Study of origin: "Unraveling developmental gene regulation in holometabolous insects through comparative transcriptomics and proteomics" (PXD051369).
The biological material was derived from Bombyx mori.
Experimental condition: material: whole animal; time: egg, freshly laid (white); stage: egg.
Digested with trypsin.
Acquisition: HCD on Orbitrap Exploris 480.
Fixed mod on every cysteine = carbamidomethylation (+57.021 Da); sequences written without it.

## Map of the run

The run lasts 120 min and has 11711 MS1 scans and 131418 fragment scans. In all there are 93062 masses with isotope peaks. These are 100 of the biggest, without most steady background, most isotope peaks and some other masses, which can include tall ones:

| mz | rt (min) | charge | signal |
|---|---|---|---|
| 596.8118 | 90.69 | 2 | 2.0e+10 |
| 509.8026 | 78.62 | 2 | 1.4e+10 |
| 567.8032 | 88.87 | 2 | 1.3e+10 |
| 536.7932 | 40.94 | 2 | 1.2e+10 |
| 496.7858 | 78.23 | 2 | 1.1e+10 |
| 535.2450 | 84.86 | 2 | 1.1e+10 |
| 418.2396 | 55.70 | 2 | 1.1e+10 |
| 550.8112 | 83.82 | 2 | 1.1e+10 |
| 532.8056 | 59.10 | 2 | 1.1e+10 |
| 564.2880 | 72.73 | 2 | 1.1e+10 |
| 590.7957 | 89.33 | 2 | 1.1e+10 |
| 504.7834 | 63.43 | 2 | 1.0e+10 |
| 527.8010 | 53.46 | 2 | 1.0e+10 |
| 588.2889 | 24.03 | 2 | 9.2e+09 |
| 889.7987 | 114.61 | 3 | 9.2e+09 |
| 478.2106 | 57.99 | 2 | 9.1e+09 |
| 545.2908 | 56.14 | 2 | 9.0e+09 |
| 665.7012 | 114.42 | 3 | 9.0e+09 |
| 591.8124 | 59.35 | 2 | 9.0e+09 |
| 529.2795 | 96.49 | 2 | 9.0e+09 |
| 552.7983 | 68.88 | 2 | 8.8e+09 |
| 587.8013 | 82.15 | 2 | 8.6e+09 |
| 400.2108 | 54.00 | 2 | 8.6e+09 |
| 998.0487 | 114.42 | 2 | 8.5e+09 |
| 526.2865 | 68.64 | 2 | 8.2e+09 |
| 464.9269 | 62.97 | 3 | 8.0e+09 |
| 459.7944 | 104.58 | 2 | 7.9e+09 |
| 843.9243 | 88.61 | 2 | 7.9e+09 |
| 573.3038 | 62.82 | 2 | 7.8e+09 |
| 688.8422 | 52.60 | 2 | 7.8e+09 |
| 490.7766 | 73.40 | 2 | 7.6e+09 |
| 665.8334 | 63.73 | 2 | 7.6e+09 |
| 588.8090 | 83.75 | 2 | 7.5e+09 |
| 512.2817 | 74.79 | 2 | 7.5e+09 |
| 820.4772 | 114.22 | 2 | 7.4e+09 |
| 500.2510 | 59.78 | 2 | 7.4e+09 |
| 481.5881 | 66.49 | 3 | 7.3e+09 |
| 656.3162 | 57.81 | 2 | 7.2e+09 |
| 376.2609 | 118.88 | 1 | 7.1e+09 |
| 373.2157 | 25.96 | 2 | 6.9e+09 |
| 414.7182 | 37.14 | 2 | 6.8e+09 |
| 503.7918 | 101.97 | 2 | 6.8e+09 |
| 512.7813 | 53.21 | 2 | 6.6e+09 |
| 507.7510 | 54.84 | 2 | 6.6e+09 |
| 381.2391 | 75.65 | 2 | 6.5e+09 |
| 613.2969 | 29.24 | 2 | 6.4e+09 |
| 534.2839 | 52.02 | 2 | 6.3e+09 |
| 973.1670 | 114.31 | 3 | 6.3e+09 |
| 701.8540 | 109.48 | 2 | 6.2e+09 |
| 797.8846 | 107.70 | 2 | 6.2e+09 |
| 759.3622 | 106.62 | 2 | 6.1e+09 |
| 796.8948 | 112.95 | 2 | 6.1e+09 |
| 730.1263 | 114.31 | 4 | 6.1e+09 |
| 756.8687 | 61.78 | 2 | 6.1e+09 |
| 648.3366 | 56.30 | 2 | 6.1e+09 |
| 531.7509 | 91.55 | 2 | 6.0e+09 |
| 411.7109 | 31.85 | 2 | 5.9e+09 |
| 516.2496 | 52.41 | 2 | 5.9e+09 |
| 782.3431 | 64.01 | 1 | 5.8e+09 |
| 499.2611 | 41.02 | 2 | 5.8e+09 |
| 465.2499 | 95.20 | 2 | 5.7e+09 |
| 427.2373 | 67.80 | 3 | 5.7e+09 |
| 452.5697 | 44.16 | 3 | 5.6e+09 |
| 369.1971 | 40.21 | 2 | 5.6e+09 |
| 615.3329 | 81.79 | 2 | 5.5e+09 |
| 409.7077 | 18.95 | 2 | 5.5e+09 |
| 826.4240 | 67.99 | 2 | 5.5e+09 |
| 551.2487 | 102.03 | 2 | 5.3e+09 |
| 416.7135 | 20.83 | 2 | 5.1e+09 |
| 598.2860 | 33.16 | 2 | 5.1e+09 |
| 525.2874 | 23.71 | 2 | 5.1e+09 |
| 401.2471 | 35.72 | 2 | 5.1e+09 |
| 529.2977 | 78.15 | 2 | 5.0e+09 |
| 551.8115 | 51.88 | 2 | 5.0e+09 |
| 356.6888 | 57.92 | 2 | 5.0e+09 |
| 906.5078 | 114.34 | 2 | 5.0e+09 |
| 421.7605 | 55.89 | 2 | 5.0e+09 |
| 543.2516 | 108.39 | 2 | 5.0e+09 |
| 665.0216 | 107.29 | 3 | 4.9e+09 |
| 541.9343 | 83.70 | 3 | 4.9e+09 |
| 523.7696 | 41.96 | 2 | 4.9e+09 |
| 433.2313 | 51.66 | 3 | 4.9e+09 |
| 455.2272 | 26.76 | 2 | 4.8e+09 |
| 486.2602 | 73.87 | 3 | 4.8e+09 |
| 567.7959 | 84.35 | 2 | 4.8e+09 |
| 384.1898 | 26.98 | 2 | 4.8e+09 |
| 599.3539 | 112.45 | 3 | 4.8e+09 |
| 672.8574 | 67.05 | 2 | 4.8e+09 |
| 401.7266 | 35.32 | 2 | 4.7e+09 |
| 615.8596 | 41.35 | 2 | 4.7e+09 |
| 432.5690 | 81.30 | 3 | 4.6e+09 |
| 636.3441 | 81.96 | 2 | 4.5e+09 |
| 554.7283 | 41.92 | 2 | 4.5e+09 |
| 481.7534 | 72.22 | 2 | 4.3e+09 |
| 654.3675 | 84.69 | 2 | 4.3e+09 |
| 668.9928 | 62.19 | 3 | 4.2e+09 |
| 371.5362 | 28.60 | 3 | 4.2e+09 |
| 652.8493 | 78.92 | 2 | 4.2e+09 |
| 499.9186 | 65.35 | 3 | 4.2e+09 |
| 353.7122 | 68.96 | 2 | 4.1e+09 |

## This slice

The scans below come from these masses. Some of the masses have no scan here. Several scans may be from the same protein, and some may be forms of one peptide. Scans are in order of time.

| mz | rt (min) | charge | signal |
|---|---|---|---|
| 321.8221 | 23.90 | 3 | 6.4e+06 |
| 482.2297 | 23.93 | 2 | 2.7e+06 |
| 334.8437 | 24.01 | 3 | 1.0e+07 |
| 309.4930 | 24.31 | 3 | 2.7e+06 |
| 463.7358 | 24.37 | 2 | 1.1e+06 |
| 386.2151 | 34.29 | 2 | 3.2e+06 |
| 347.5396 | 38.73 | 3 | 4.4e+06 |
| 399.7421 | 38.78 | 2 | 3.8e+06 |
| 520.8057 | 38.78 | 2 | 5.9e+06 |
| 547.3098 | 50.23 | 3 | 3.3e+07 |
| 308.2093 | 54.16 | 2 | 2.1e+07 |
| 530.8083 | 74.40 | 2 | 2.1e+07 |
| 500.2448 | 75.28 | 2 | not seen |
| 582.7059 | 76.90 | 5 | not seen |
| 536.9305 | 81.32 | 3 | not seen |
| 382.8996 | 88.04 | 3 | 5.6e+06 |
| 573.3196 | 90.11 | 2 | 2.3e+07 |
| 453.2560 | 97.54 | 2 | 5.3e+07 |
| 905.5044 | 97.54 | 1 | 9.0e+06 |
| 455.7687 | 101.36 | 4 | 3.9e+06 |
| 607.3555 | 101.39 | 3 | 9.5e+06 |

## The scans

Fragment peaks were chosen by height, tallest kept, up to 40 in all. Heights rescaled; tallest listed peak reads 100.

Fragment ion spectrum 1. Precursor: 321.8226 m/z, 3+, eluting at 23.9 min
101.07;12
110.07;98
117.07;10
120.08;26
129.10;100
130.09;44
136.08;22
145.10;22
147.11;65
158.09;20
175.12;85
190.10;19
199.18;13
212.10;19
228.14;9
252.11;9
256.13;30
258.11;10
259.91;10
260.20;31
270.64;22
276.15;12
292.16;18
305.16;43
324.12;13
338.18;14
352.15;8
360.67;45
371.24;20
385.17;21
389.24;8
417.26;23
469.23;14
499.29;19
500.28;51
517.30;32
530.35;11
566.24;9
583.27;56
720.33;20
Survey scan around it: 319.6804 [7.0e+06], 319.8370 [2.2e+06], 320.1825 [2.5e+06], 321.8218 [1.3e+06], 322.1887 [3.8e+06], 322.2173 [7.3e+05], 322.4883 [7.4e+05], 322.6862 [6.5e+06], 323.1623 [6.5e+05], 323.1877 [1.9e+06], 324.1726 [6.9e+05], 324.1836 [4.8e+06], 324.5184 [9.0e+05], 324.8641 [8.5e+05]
Match: SGVHNMYR
Chance of being right: 0.99
Runners-up: none in contention
From: 60S ribosomal protein L18a (RpL18A, Q5UAS0)
Peak annotations: 110.07 imm. H, 175.12 y1, 583.27 y4, 360.67 y5++, 136.08 imm. Y, 158.09 y1-NH3, 720.33 y5, 338.18 y2, 469.23 y3, 117.07 a2, 566.24 y4-NH3, 352.15 y5-NH3++

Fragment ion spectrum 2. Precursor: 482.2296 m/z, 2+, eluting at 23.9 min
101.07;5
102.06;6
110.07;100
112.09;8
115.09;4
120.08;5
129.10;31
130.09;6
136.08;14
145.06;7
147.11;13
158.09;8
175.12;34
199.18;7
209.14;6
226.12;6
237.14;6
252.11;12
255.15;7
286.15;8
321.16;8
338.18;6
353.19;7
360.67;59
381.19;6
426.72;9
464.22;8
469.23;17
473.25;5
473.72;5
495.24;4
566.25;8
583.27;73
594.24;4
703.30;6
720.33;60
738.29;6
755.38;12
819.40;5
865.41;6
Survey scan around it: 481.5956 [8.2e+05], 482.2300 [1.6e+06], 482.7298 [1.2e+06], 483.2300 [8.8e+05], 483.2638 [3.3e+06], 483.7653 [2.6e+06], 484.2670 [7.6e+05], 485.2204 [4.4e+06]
The same neutral mass as scan 1, at another charge and at about the same time. Recurring here: scan 1's y1, y2, y3, y4, y5 and y5++.
Match: SGVHNMYR
Chance of being right: 0.99
Runners-up: none in contention
From: 60S ribosomal protein L18a (RpL18A, Q5UAS0)
Peak annotations: 110.07 imm. H, 583.27 y4, 720.33 y5, 360.67 y5++, 175.12 y1, 469.23 y3, 136.08 imm. Y, 252.11 int(HN), 321.16 y2-NH3, 158.09 y1-NH3, 112.09 imm. R-NH3, 566.25 y4-NH3, 145.06 b2, 353.19 a4, 209.14 int(VH-CO), 338.18 y2, 237.14 int(VH), 703.30 y5-NH3, 381.19 b4, 226.12 b3-H2O, 819.40 y6, 495.24 b5

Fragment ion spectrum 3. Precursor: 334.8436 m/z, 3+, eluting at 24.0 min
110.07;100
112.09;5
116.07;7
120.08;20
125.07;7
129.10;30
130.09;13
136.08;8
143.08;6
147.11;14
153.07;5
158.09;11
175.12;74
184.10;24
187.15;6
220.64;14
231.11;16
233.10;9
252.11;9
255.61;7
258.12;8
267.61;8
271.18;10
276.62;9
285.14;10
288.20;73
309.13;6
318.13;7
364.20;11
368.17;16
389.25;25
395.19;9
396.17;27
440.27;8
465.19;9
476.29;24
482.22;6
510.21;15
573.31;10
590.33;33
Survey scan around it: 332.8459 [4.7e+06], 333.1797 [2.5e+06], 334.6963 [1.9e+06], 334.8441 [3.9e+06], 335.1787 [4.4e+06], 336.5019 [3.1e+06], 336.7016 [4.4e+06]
Match: QFHNSTIR
Chance of being right: 0.99
Runners-up: none in contention
From: 60S ribosomal protein L18a (RpL18A, Q5UAS0)
Peak annotations: 110.07 imm. H, 175.12 y1, 288.20 y2, 590.33 y5, 396.17 b3-NH3, 389.25 y3, 476.29 y4, 120.08 imm. F, 510.21 b4-NH3, 158.09 y1-NH3, 364.20 y6++, 271.18 y2-NH3, 285.14 int(FH), 573.31 y5-NH3, 252.11 int(HN), 395.19 b3-H2O, 258.12 b2-H2O, 255.61 b4-NH3++, 112.09 imm. R-NH3

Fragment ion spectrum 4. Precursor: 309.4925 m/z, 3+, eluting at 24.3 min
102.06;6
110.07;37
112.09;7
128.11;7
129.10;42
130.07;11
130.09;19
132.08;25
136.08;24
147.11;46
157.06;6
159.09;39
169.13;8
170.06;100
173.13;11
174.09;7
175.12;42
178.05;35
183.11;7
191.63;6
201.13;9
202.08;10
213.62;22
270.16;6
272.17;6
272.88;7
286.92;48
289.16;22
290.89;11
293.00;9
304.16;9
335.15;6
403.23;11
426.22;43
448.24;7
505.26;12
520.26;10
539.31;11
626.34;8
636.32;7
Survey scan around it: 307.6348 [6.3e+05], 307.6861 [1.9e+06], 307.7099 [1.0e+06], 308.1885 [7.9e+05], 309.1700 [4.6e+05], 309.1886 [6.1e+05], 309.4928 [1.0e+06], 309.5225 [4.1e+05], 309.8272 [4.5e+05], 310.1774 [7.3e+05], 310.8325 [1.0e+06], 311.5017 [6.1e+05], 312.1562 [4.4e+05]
Match: WNSIHNR
Chance of being right: 0.99
Runners-up: none in contention
From: Platelet-activating factor acetylhydrolase alpha subunit-like protein (733103, Q1HQ79)
Peak annotations: 426.22 y3, 175.12 y1, 159.09 imm. W, 110.07 imm. H, 213.62 y3++, 289.16 y2, 539.31 y4, 626.34 y5, 112.09 imm. R-NH3, 270.16 y4++

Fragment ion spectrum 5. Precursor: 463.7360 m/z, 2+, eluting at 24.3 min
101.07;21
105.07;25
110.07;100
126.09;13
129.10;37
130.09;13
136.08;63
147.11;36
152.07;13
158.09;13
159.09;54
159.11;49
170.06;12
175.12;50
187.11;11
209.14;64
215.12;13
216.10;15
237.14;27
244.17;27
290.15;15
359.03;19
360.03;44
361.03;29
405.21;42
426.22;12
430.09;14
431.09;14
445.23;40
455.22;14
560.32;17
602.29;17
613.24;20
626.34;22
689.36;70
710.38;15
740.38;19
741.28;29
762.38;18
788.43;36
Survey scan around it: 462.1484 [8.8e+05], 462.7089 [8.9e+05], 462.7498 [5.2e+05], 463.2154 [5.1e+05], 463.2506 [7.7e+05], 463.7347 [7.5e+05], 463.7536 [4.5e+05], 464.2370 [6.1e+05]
The same neutral mass as scan 4, in a different charge state and at about the same time. Shared peaks include that scan's y1, y3 and y5.
Match: WNSIHNR
Chance of being right: 0.95
Runners-up: none in contention
From: Platelet-activating factor acetylhydrolase alpha subunit-like protein (733103, Q1HQ79)
Peak annotations: 110.07 imm. H, 159.09 imm. W, 175.12 y1, 626.34 y5, 740.38 y6, 455.22 precursor-NH3++, 158.09 y1-NH3, 426.22 y3

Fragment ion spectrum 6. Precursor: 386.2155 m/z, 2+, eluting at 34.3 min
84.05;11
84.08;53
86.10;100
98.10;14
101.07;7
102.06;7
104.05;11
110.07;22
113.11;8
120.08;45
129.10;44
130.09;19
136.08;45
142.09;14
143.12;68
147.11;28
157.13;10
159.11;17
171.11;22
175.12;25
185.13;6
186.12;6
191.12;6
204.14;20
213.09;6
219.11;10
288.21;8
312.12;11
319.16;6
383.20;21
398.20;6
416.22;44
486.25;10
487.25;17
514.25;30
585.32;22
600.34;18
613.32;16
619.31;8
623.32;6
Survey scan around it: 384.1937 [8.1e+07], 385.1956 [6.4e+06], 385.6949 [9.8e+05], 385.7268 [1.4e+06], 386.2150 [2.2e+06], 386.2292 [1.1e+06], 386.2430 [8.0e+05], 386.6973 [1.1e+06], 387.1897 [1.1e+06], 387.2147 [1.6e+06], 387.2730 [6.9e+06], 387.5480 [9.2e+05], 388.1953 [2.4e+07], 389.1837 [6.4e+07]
Match: ESAKAHK isolated at M+1
Chance of being right: 0.90
Runners-up: none in contention
From: Seminal fluid protein 62 (BmSfp62, A0A0P0UWH4)
Peak annotations: 84.08 imm. K-NH3, 129.10 y1-H2O, 416.22 b4, 147.11 y1, 110.07 imm. H, 130.09 y1-NH3, 487.25 b5, 84.05 imm. E-H2O, 102.06 a1, 398.20 b4-H2O

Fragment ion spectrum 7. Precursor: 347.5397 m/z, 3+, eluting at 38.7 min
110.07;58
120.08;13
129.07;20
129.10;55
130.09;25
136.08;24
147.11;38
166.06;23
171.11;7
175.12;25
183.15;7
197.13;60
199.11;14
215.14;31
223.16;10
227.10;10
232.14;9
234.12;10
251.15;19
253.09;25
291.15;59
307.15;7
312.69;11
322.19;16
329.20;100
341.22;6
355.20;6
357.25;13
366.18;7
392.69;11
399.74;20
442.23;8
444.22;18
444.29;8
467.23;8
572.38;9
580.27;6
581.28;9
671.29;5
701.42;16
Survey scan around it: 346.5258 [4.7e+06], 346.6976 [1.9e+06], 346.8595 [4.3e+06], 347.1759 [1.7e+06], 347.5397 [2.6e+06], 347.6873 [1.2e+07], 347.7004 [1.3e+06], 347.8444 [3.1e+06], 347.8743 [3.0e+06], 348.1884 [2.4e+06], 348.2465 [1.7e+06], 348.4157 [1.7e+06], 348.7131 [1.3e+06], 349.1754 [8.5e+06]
Match: EIPEKSPIK
Chance of being right: 0.99
Runners-up: none in contention
From: 60S ribosomal protein L18a (RpL18A, Q5UAS0)
Peak annotations: 129.10 y1-H2O, 147.11 y1, 215.14 a2, 130.09 y1-NH3, 399.74 y7++, 701.42 y6, 357.25 y3, 572.38 y5, 444.29 y4

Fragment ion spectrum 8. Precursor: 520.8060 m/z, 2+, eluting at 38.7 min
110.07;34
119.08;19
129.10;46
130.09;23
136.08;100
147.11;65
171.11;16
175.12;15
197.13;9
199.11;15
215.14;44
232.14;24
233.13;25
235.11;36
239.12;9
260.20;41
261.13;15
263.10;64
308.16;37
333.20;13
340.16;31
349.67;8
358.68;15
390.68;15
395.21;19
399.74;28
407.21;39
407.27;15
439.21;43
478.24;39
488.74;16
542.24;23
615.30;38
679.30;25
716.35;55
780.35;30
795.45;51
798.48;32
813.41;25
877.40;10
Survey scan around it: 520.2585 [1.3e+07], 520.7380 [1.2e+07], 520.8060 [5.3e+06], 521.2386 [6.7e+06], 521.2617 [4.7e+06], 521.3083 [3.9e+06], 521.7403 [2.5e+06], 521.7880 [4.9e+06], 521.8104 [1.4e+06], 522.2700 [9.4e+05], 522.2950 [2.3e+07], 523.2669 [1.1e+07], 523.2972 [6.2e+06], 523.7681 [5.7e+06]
Match: EIPEKSPIK
Chance of being right: 0.90
Runners-up: none in contention
From: 60S ribosomal protein L18a (RpL18A, Q5UAS0)
Peak annotations: 147.11 y1, 129.10 y1-H2O, 215.14 a2, 260.20 y2, 798.48 y7, 399.74 y7++, 130.09 y1-NH3

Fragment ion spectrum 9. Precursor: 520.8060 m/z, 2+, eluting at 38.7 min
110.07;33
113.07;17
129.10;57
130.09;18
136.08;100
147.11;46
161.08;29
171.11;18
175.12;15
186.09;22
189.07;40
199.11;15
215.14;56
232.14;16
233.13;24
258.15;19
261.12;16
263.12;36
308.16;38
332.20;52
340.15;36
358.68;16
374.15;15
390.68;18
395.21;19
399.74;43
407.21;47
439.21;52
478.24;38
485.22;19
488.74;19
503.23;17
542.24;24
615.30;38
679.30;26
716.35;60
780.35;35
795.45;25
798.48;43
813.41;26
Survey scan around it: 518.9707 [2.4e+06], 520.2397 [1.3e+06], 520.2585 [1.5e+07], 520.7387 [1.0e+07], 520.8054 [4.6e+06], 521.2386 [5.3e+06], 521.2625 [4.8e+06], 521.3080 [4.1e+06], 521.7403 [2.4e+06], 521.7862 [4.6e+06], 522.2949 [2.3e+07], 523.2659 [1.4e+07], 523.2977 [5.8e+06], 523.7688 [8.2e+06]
The same precursor as scan 8 and at about the same time. The peaks in common include scan 8's y1, y7 and y7++.
Match: EIPEKSPIK
Chance of being right: 0.90
Runners-up: none in contention
From: 60S ribosomal protein L18a (RpL18A, Q5UAS0)
Peak annotations: 129.10 y1-H2O, 215.14 a2, 147.11 y1, 399.74 y7++, 798.48 y7, 130.09 y1-NH3

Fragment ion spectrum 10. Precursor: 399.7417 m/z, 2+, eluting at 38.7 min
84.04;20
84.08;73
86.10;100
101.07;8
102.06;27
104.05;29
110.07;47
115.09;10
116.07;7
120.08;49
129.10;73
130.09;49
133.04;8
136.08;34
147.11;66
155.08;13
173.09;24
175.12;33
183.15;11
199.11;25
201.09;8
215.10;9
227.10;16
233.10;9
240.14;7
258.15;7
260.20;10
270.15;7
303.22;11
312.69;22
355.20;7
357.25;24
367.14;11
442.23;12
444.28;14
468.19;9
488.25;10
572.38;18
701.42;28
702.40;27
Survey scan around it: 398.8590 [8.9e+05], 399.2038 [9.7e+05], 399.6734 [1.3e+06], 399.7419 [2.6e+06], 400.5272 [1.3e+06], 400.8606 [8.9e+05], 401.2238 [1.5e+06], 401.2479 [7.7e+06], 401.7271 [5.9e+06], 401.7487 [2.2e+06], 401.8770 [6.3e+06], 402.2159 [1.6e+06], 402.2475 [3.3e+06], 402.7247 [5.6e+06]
Relative to scan 7, this peptide measures about 242.13 Da lighter. Shared peaks include scan 7's y1, y3, y4, y5 and y6.
Match: PEKSPIK
Chance of being right: 0.95
Runners-up: none in contention
From: 60S ribosomal protein L18a (RpL18A, Q5UAS0)
Peak annotations: 86.10 imm. L/I, 84.08 imm. K-NH3, 129.10 y1-H2O, 147.11 y1, 130.09 y1-NH3, 701.42 y6, 102.06 imm. E, 199.11 a2, 357.25 y3, 84.04 imm. E-H2O, 572.38 y5, 227.10 b2, 444.28 y4, 442.23 b4, 260.20 y2, 270.15 b5++, 355.20 b3

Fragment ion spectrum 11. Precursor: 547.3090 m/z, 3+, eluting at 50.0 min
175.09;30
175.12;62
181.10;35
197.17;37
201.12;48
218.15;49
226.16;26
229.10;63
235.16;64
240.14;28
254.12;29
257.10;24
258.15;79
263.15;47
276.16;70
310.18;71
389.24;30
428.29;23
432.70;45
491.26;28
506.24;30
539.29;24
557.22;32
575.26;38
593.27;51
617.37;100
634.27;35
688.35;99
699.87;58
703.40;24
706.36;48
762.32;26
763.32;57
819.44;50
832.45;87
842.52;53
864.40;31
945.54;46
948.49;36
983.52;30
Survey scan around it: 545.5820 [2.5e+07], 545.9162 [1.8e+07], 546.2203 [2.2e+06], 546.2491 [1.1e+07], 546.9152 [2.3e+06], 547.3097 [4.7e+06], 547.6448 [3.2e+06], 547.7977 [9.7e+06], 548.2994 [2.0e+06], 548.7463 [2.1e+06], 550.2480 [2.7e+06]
Match: KLPSENEPKPPLYK
Chance of being right: 0.90
Runners-up: none in contention
From: 60S ribosomal protein L18a (RpL18A, Q5UAS0)
Peak annotations: 617.37 y5, 310.18 y2, 699.87 y12++, 842.52 y7

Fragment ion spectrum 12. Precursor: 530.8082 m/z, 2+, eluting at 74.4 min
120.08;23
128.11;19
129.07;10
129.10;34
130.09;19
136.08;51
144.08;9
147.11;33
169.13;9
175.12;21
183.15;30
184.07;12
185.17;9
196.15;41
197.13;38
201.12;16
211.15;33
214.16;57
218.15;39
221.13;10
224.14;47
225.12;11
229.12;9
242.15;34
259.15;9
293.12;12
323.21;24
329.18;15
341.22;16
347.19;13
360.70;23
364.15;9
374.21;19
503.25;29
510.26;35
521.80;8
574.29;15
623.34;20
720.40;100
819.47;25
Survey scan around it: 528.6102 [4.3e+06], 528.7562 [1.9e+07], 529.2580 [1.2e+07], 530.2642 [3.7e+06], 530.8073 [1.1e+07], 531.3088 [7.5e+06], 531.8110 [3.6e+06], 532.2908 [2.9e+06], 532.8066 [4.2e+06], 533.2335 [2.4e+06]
Match: QLVPLYEAK
Chance of being right: 0.99
Runners-up: none in contention
From: Uncharacterized protein (A0A8R2AGG5)
Peak annotations: 720.40 y6, 214.16 a2, 136.08 imm. Y, 224.14 b2-H2O, 218.15 y2, 197.13 int(VP), 510.26 y4, 242.15 b2, 129.10 y1-H2O, 147.11 y1, 211.15 int(PL), 183.15 int(PL-CO), 503.25 int(PLYE), 819.47 y7, 323.21 b3-H2O, 360.70 y6++, 623.34 y5, 130.09 y1-NH3, 374.21 int(PLY), 341.22 b3, 201.12 y2-NH3, 574.29 int(PLYEA), 329.18 y3-H2O, 347.19 y3, 293.12 int(YE), 225.12 b2-NH3, 364.15 int(YEA), 169.13 int(VP-CO), 521.80 precursor-H2O++

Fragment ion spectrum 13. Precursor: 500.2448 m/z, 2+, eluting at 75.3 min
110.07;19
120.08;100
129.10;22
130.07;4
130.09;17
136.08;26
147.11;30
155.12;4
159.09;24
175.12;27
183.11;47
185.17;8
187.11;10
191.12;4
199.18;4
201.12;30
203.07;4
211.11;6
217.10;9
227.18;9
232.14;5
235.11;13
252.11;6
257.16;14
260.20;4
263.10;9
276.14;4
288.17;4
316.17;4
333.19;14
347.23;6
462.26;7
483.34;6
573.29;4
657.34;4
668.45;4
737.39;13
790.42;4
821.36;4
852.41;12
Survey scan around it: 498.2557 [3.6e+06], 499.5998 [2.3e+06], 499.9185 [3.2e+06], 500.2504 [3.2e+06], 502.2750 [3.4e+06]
Match: FDFQDSIK
Chance of being right: 0.99
Runners-up: none in contention
From: Seminal fluid protein 62 (BmSfp62, A0A0P0UWH4)
Peak annotations: 120.08 imm. F, 147.11 y1, 129.10 y1-H2O, 130.09 y1-NH3, 235.11 a2, 737.39 y6, 852.41 y7, 263.10 b2, 462.26 y4, 347.23 y3, 260.20 y2, 573.29 y5-NH3

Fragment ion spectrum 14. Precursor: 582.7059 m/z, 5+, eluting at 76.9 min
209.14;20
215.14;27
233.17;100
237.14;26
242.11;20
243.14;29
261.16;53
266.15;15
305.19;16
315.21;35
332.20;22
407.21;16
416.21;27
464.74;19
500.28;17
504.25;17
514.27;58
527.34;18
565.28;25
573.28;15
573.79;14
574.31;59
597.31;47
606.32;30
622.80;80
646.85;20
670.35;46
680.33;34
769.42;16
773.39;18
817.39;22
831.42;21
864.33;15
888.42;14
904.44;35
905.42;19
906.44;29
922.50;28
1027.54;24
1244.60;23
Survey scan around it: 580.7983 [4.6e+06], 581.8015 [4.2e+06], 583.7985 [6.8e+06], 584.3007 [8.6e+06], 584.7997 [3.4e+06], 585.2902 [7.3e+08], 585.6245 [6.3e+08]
Match: HVIDAHSAPVPSVLEIPSKDHPYDASK
Chance of being right: 0.90
Runners-up: none in contention
From: V-type proton ATPase subunit F (732987, Q1HPT5)
Peak annotations: 622.80 y11++, 514.27 b10++, 597.31 b12-H2O++, 670.35 y12-H2O++, 680.33 y6, 606.32 b12++, 243.14 int(LE), 215.14 int(LE-CO), 416.21 b8++, 237.14 b2, 565.28 y10-H2O++, 1027.54 b10, 1244.60 y11, 817.39 y7, 831.42 b8, 646.85 b13-H2O++, 209.14 a2, 464.74 b9++, 407.21 b8-H2O++, 305.19 y3

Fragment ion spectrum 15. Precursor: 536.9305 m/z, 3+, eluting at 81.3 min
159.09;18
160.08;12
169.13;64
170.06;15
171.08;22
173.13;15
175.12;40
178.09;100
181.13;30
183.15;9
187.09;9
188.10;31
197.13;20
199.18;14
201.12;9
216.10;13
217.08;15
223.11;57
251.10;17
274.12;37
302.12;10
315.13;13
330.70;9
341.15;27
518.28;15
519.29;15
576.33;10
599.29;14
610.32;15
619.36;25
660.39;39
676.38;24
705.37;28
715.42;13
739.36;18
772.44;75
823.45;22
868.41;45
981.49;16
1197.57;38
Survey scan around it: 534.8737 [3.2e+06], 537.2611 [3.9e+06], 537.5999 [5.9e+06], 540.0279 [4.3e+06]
Match: NTPVSEIEECFKR
Chance of being right: 0.99
Runners-up: none in contention
From: V-type proton ATPase subunit F (732987, Q1HPT5)
Peak annotations: 175.12 y1, 1197.57 y9, 188.10 a2, 739.36 y5, 981.49 y7, 610.32 y4, 599.29 y9++, 216.10 b2

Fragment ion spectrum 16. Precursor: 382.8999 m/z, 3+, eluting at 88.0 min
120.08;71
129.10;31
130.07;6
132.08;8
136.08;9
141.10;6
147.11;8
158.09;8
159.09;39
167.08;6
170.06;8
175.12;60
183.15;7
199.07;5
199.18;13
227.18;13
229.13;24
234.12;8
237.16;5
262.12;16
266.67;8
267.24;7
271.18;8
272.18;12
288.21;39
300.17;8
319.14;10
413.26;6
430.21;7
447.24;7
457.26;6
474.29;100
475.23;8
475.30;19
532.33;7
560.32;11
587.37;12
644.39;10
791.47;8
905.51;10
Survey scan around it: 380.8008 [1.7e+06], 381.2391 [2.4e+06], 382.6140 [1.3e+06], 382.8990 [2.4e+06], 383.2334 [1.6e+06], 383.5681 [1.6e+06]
Match: IKNFGIWLR
Chance of being right: 0.99
Runners-up: none in contention
From: 60S ribosomal protein L18a (RpL18A, Q5UAS0)
Peak annotations: 474.29 y3, 120.08 imm. F, 175.12 y1, 288.21 y2, 159.09 imm. W, 229.13 y3-NH3++, 262.12 int(NF), 272.18 int(IW-CO), 587.37 y4, 560.32 b5, 319.14 int(NFG), 644.39 y5, 905.51 y7, 271.18 y2-NH3, 300.17 int(IW), 158.09 y1-NH3, 791.47 y6, 447.24 int(KNFG), 532.33 a5, 457.26 y3-NH3, 413.26 int(IWL)

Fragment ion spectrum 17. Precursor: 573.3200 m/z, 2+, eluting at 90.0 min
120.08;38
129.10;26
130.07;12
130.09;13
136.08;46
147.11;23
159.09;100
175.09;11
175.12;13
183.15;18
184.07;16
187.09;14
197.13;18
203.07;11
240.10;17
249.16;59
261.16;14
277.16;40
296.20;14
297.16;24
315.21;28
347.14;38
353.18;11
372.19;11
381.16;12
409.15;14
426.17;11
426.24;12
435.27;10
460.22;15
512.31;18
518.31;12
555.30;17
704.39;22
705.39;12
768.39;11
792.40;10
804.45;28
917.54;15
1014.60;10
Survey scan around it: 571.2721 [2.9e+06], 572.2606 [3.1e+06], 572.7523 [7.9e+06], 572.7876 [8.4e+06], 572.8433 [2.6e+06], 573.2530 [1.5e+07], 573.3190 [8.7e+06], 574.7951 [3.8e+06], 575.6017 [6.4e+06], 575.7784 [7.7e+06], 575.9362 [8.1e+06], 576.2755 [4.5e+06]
Match: MPLSLQDITK
Chance of being right: 0.90
Runners-up: none in contention
From: Uncharacterized protein (A0A8R2AGG5)
Peak annotations: 804.45 y7, 129.10 y1-H2O, 147.11 y1, 917.54 y8, 130.09 y1-NH3, 1014.60 y9

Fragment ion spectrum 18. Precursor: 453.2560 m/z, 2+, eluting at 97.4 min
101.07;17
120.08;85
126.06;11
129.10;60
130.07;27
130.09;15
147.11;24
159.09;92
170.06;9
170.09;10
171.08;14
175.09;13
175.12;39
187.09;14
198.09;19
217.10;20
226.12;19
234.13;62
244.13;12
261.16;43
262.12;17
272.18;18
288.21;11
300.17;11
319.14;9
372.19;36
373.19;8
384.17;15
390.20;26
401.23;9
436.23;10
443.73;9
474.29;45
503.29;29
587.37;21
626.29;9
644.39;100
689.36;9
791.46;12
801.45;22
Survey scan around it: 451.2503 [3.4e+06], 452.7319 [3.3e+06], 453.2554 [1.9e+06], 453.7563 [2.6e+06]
Against scan 16, the neutral mass is about 241.18 Da lighter. Recurring here: that scan's y1, y2, y3, y4, y5 and y6. Shifted by that mass: that scan's b5 to 319.14 (b3 here).
Match: NFGIWLR
Chance of being right: 0.99
Runners-up: none in contention
From: 60S ribosomal protein L18a (RpL18A, Q5UAS0)
Peak annotations: 644.39 y5, 159.09 imm. W, 120.08 imm. F, 234.13 a2, 474.29 y3, 175.12 y1, 587.37 y4, 272.18 int(IW-CO), 262.12 b2, 791.46 y6, 288.21 y2, 300.17 int(IW), 319.14 b3

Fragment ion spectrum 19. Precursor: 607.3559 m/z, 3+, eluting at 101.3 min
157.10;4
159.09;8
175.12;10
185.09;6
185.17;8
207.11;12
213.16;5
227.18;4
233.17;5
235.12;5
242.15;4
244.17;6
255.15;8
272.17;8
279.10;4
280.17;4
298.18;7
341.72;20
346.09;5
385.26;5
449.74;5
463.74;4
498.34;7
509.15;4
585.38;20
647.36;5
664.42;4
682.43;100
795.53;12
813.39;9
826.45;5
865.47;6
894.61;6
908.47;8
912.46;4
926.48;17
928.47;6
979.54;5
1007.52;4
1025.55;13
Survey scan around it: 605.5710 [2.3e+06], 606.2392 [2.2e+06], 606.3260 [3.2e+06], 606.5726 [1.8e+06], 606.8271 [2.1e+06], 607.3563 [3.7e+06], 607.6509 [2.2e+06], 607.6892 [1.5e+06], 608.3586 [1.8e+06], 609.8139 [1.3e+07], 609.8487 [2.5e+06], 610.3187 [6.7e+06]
Match: EKHPSAYIVLPSLLPR
Chance of being right: 0.99
Runners-up: none in contention
From: Platelet-activating factor acetylhydrolase alpha subunit-like protein (733103, Q1HQ79)
Peak annotations: 682.43 y6, 585.38 y5, 341.72 y6++, 926.48 b8, 1025.55 b9, 175.12 y1, 813.39 b7, 255.15 y2-NH3, 185.17 int(IV-CO), 908.47 b8-H2O, 272.17 y2, 498.34 y4, 298.18 int(LPS), 185.09 int(PS), 385.26 y3, 213.16 int(IV), 463.74 b8++, 157.10 int(PS-CO), 227.18 int(LL), 280.17 int(LPS-H2O), 664.42 y6-H2O

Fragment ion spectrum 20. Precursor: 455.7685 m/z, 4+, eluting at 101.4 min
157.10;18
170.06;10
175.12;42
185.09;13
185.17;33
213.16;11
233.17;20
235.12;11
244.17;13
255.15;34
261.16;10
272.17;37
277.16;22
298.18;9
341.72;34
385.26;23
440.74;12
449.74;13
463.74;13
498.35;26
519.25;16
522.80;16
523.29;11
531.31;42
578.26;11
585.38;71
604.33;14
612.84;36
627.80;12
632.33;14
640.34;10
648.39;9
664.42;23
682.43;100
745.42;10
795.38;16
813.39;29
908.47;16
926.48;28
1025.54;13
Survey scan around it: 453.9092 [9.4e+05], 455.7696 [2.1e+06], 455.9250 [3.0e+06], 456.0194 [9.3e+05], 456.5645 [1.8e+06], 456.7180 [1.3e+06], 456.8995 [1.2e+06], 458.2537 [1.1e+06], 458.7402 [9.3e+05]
Same neutral mass as scan 19, at another charge and at about the same time. The peaks in common include that scan's b9, y1, y2, y3, y4, y5, y6 and y6++.
Match: EKHPSAYIVLPSLLPR
Chance of being right: 0.99
Runners-up: none in contention
From: Platelet-activating factor acetylhydrolase alpha subunit-like protein (733103, Q1HQ79)
Peak annotations: 682.43 y6, 585.38 y5, 175.12 y1, 272.17 y2, 255.15 y2-NH3, 341.72 y6++, 185.17 int(IV-CO), 813.39 b7, 926.48 b8, 498.35 y4, 385.26 y3, 664.42 y6-H2O, 277.16 int(YI), 157.10 int(PS-CO), 908.47 b8-H2O, 795.38 b7-H2O, 463.74 b8++, 1025.54 b9, 185.09 int(PS), 235.12 int(HP), 213.16 int(IV), 298.18 int(LPS)

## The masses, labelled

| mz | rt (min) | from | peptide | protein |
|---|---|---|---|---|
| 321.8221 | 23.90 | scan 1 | SGVHNMYR | RpL18A |
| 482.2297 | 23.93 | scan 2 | SGVHNMYR | RpL18A |
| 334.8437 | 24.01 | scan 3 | QFHNSTIR | RpL18A |
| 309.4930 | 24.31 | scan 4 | WNSIHNR | Platelet-activating factor acetylhydrolase alpha subunit-like protein (Q1HQ79) |
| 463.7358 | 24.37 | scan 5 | WNSIHNR | Platelet-activating factor acetylhydrolase alpha subunit-like protein (Q1HQ79) |
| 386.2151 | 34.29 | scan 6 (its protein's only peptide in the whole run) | ESAKAHK isolated at M+1 | BmSfp62 (rests on one peptide) |
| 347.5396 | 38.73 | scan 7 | EIPEKSPIK | RpL18A |
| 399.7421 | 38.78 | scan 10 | PEKSPIK | RpL18A |
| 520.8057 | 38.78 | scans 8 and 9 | EIPEKSPIK | RpL18A |
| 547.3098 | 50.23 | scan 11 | KLPSENEPKPPLYK | RpL18A |
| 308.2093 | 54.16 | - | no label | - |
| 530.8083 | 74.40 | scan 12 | QLVPLYEAK | Uncharacterized protein (A0A8R2AGG5) |
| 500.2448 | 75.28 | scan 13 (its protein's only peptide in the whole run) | FDFQDSIK | BmSfp62 (rests on one peptide) |
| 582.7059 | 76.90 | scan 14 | HVIDAHSAPVPSVLEIPSKDHPYDASK | V-type proton ATPase subunit F (Q1HPT5) |
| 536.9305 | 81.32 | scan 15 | NTPVSEIEECFKR | V-type proton ATPase subunit F (Q1HPT5) |
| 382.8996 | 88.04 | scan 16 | IKNFGIWLR | RpL18A |
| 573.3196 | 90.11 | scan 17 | MPLSLQDITK | Uncharacterized protein (A0A8R2AGG5) |
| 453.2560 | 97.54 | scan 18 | NFGIWLR | RpL18A |
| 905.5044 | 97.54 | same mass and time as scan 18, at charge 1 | NFGIWLR | RpL18A |
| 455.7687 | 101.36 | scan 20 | EKHPSAYIVLPSLLPR | Platelet-activating factor acetylhydrolase alpha subunit-like protein (Q1HQ79) |
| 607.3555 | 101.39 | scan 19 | EKHPSAYIVLPSLLPR | Platelet-activating factor acetylhydrolase alpha subunit-like protein (Q1HQ79) |

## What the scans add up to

- Scans 1, 2, 3, 7, 8, 9, 10, 11, 16 and 18: 7 peptides of 60S ribosomal protein L18a (RpL18A, Q5UAS0). These scans cover residues 16-29, 66-83, 88-95 and 144-151 of its 177 residues.
- Scans 4, 5, 19 and 20: 2 peptides of Platelet-activating factor acetylhydrolase alpha subunit-like protein (733103, Q1HQ79). These scans cover residues 19-25 and 122-137 of its 225 residues.
- Scans 6 and 13: 2 peptides of Seminal fluid protein 62 (BmSfp62, A0A0P0UWH4). These scans cover residues 89-95 and 163-170 of its 538 residues.
- Scans 12 and 17: 2 peptides of Uncharacterized protein (A0A8R2AGG5). These scans cover residues 119-128 and 175-183 of its 330 residues.
- Scans 14 and 15: 2 peptides of V-type proton ATPase subunit F (732987, Q1HPT5). These scans cover residues 46-58 and 80-106 of its 124 residues.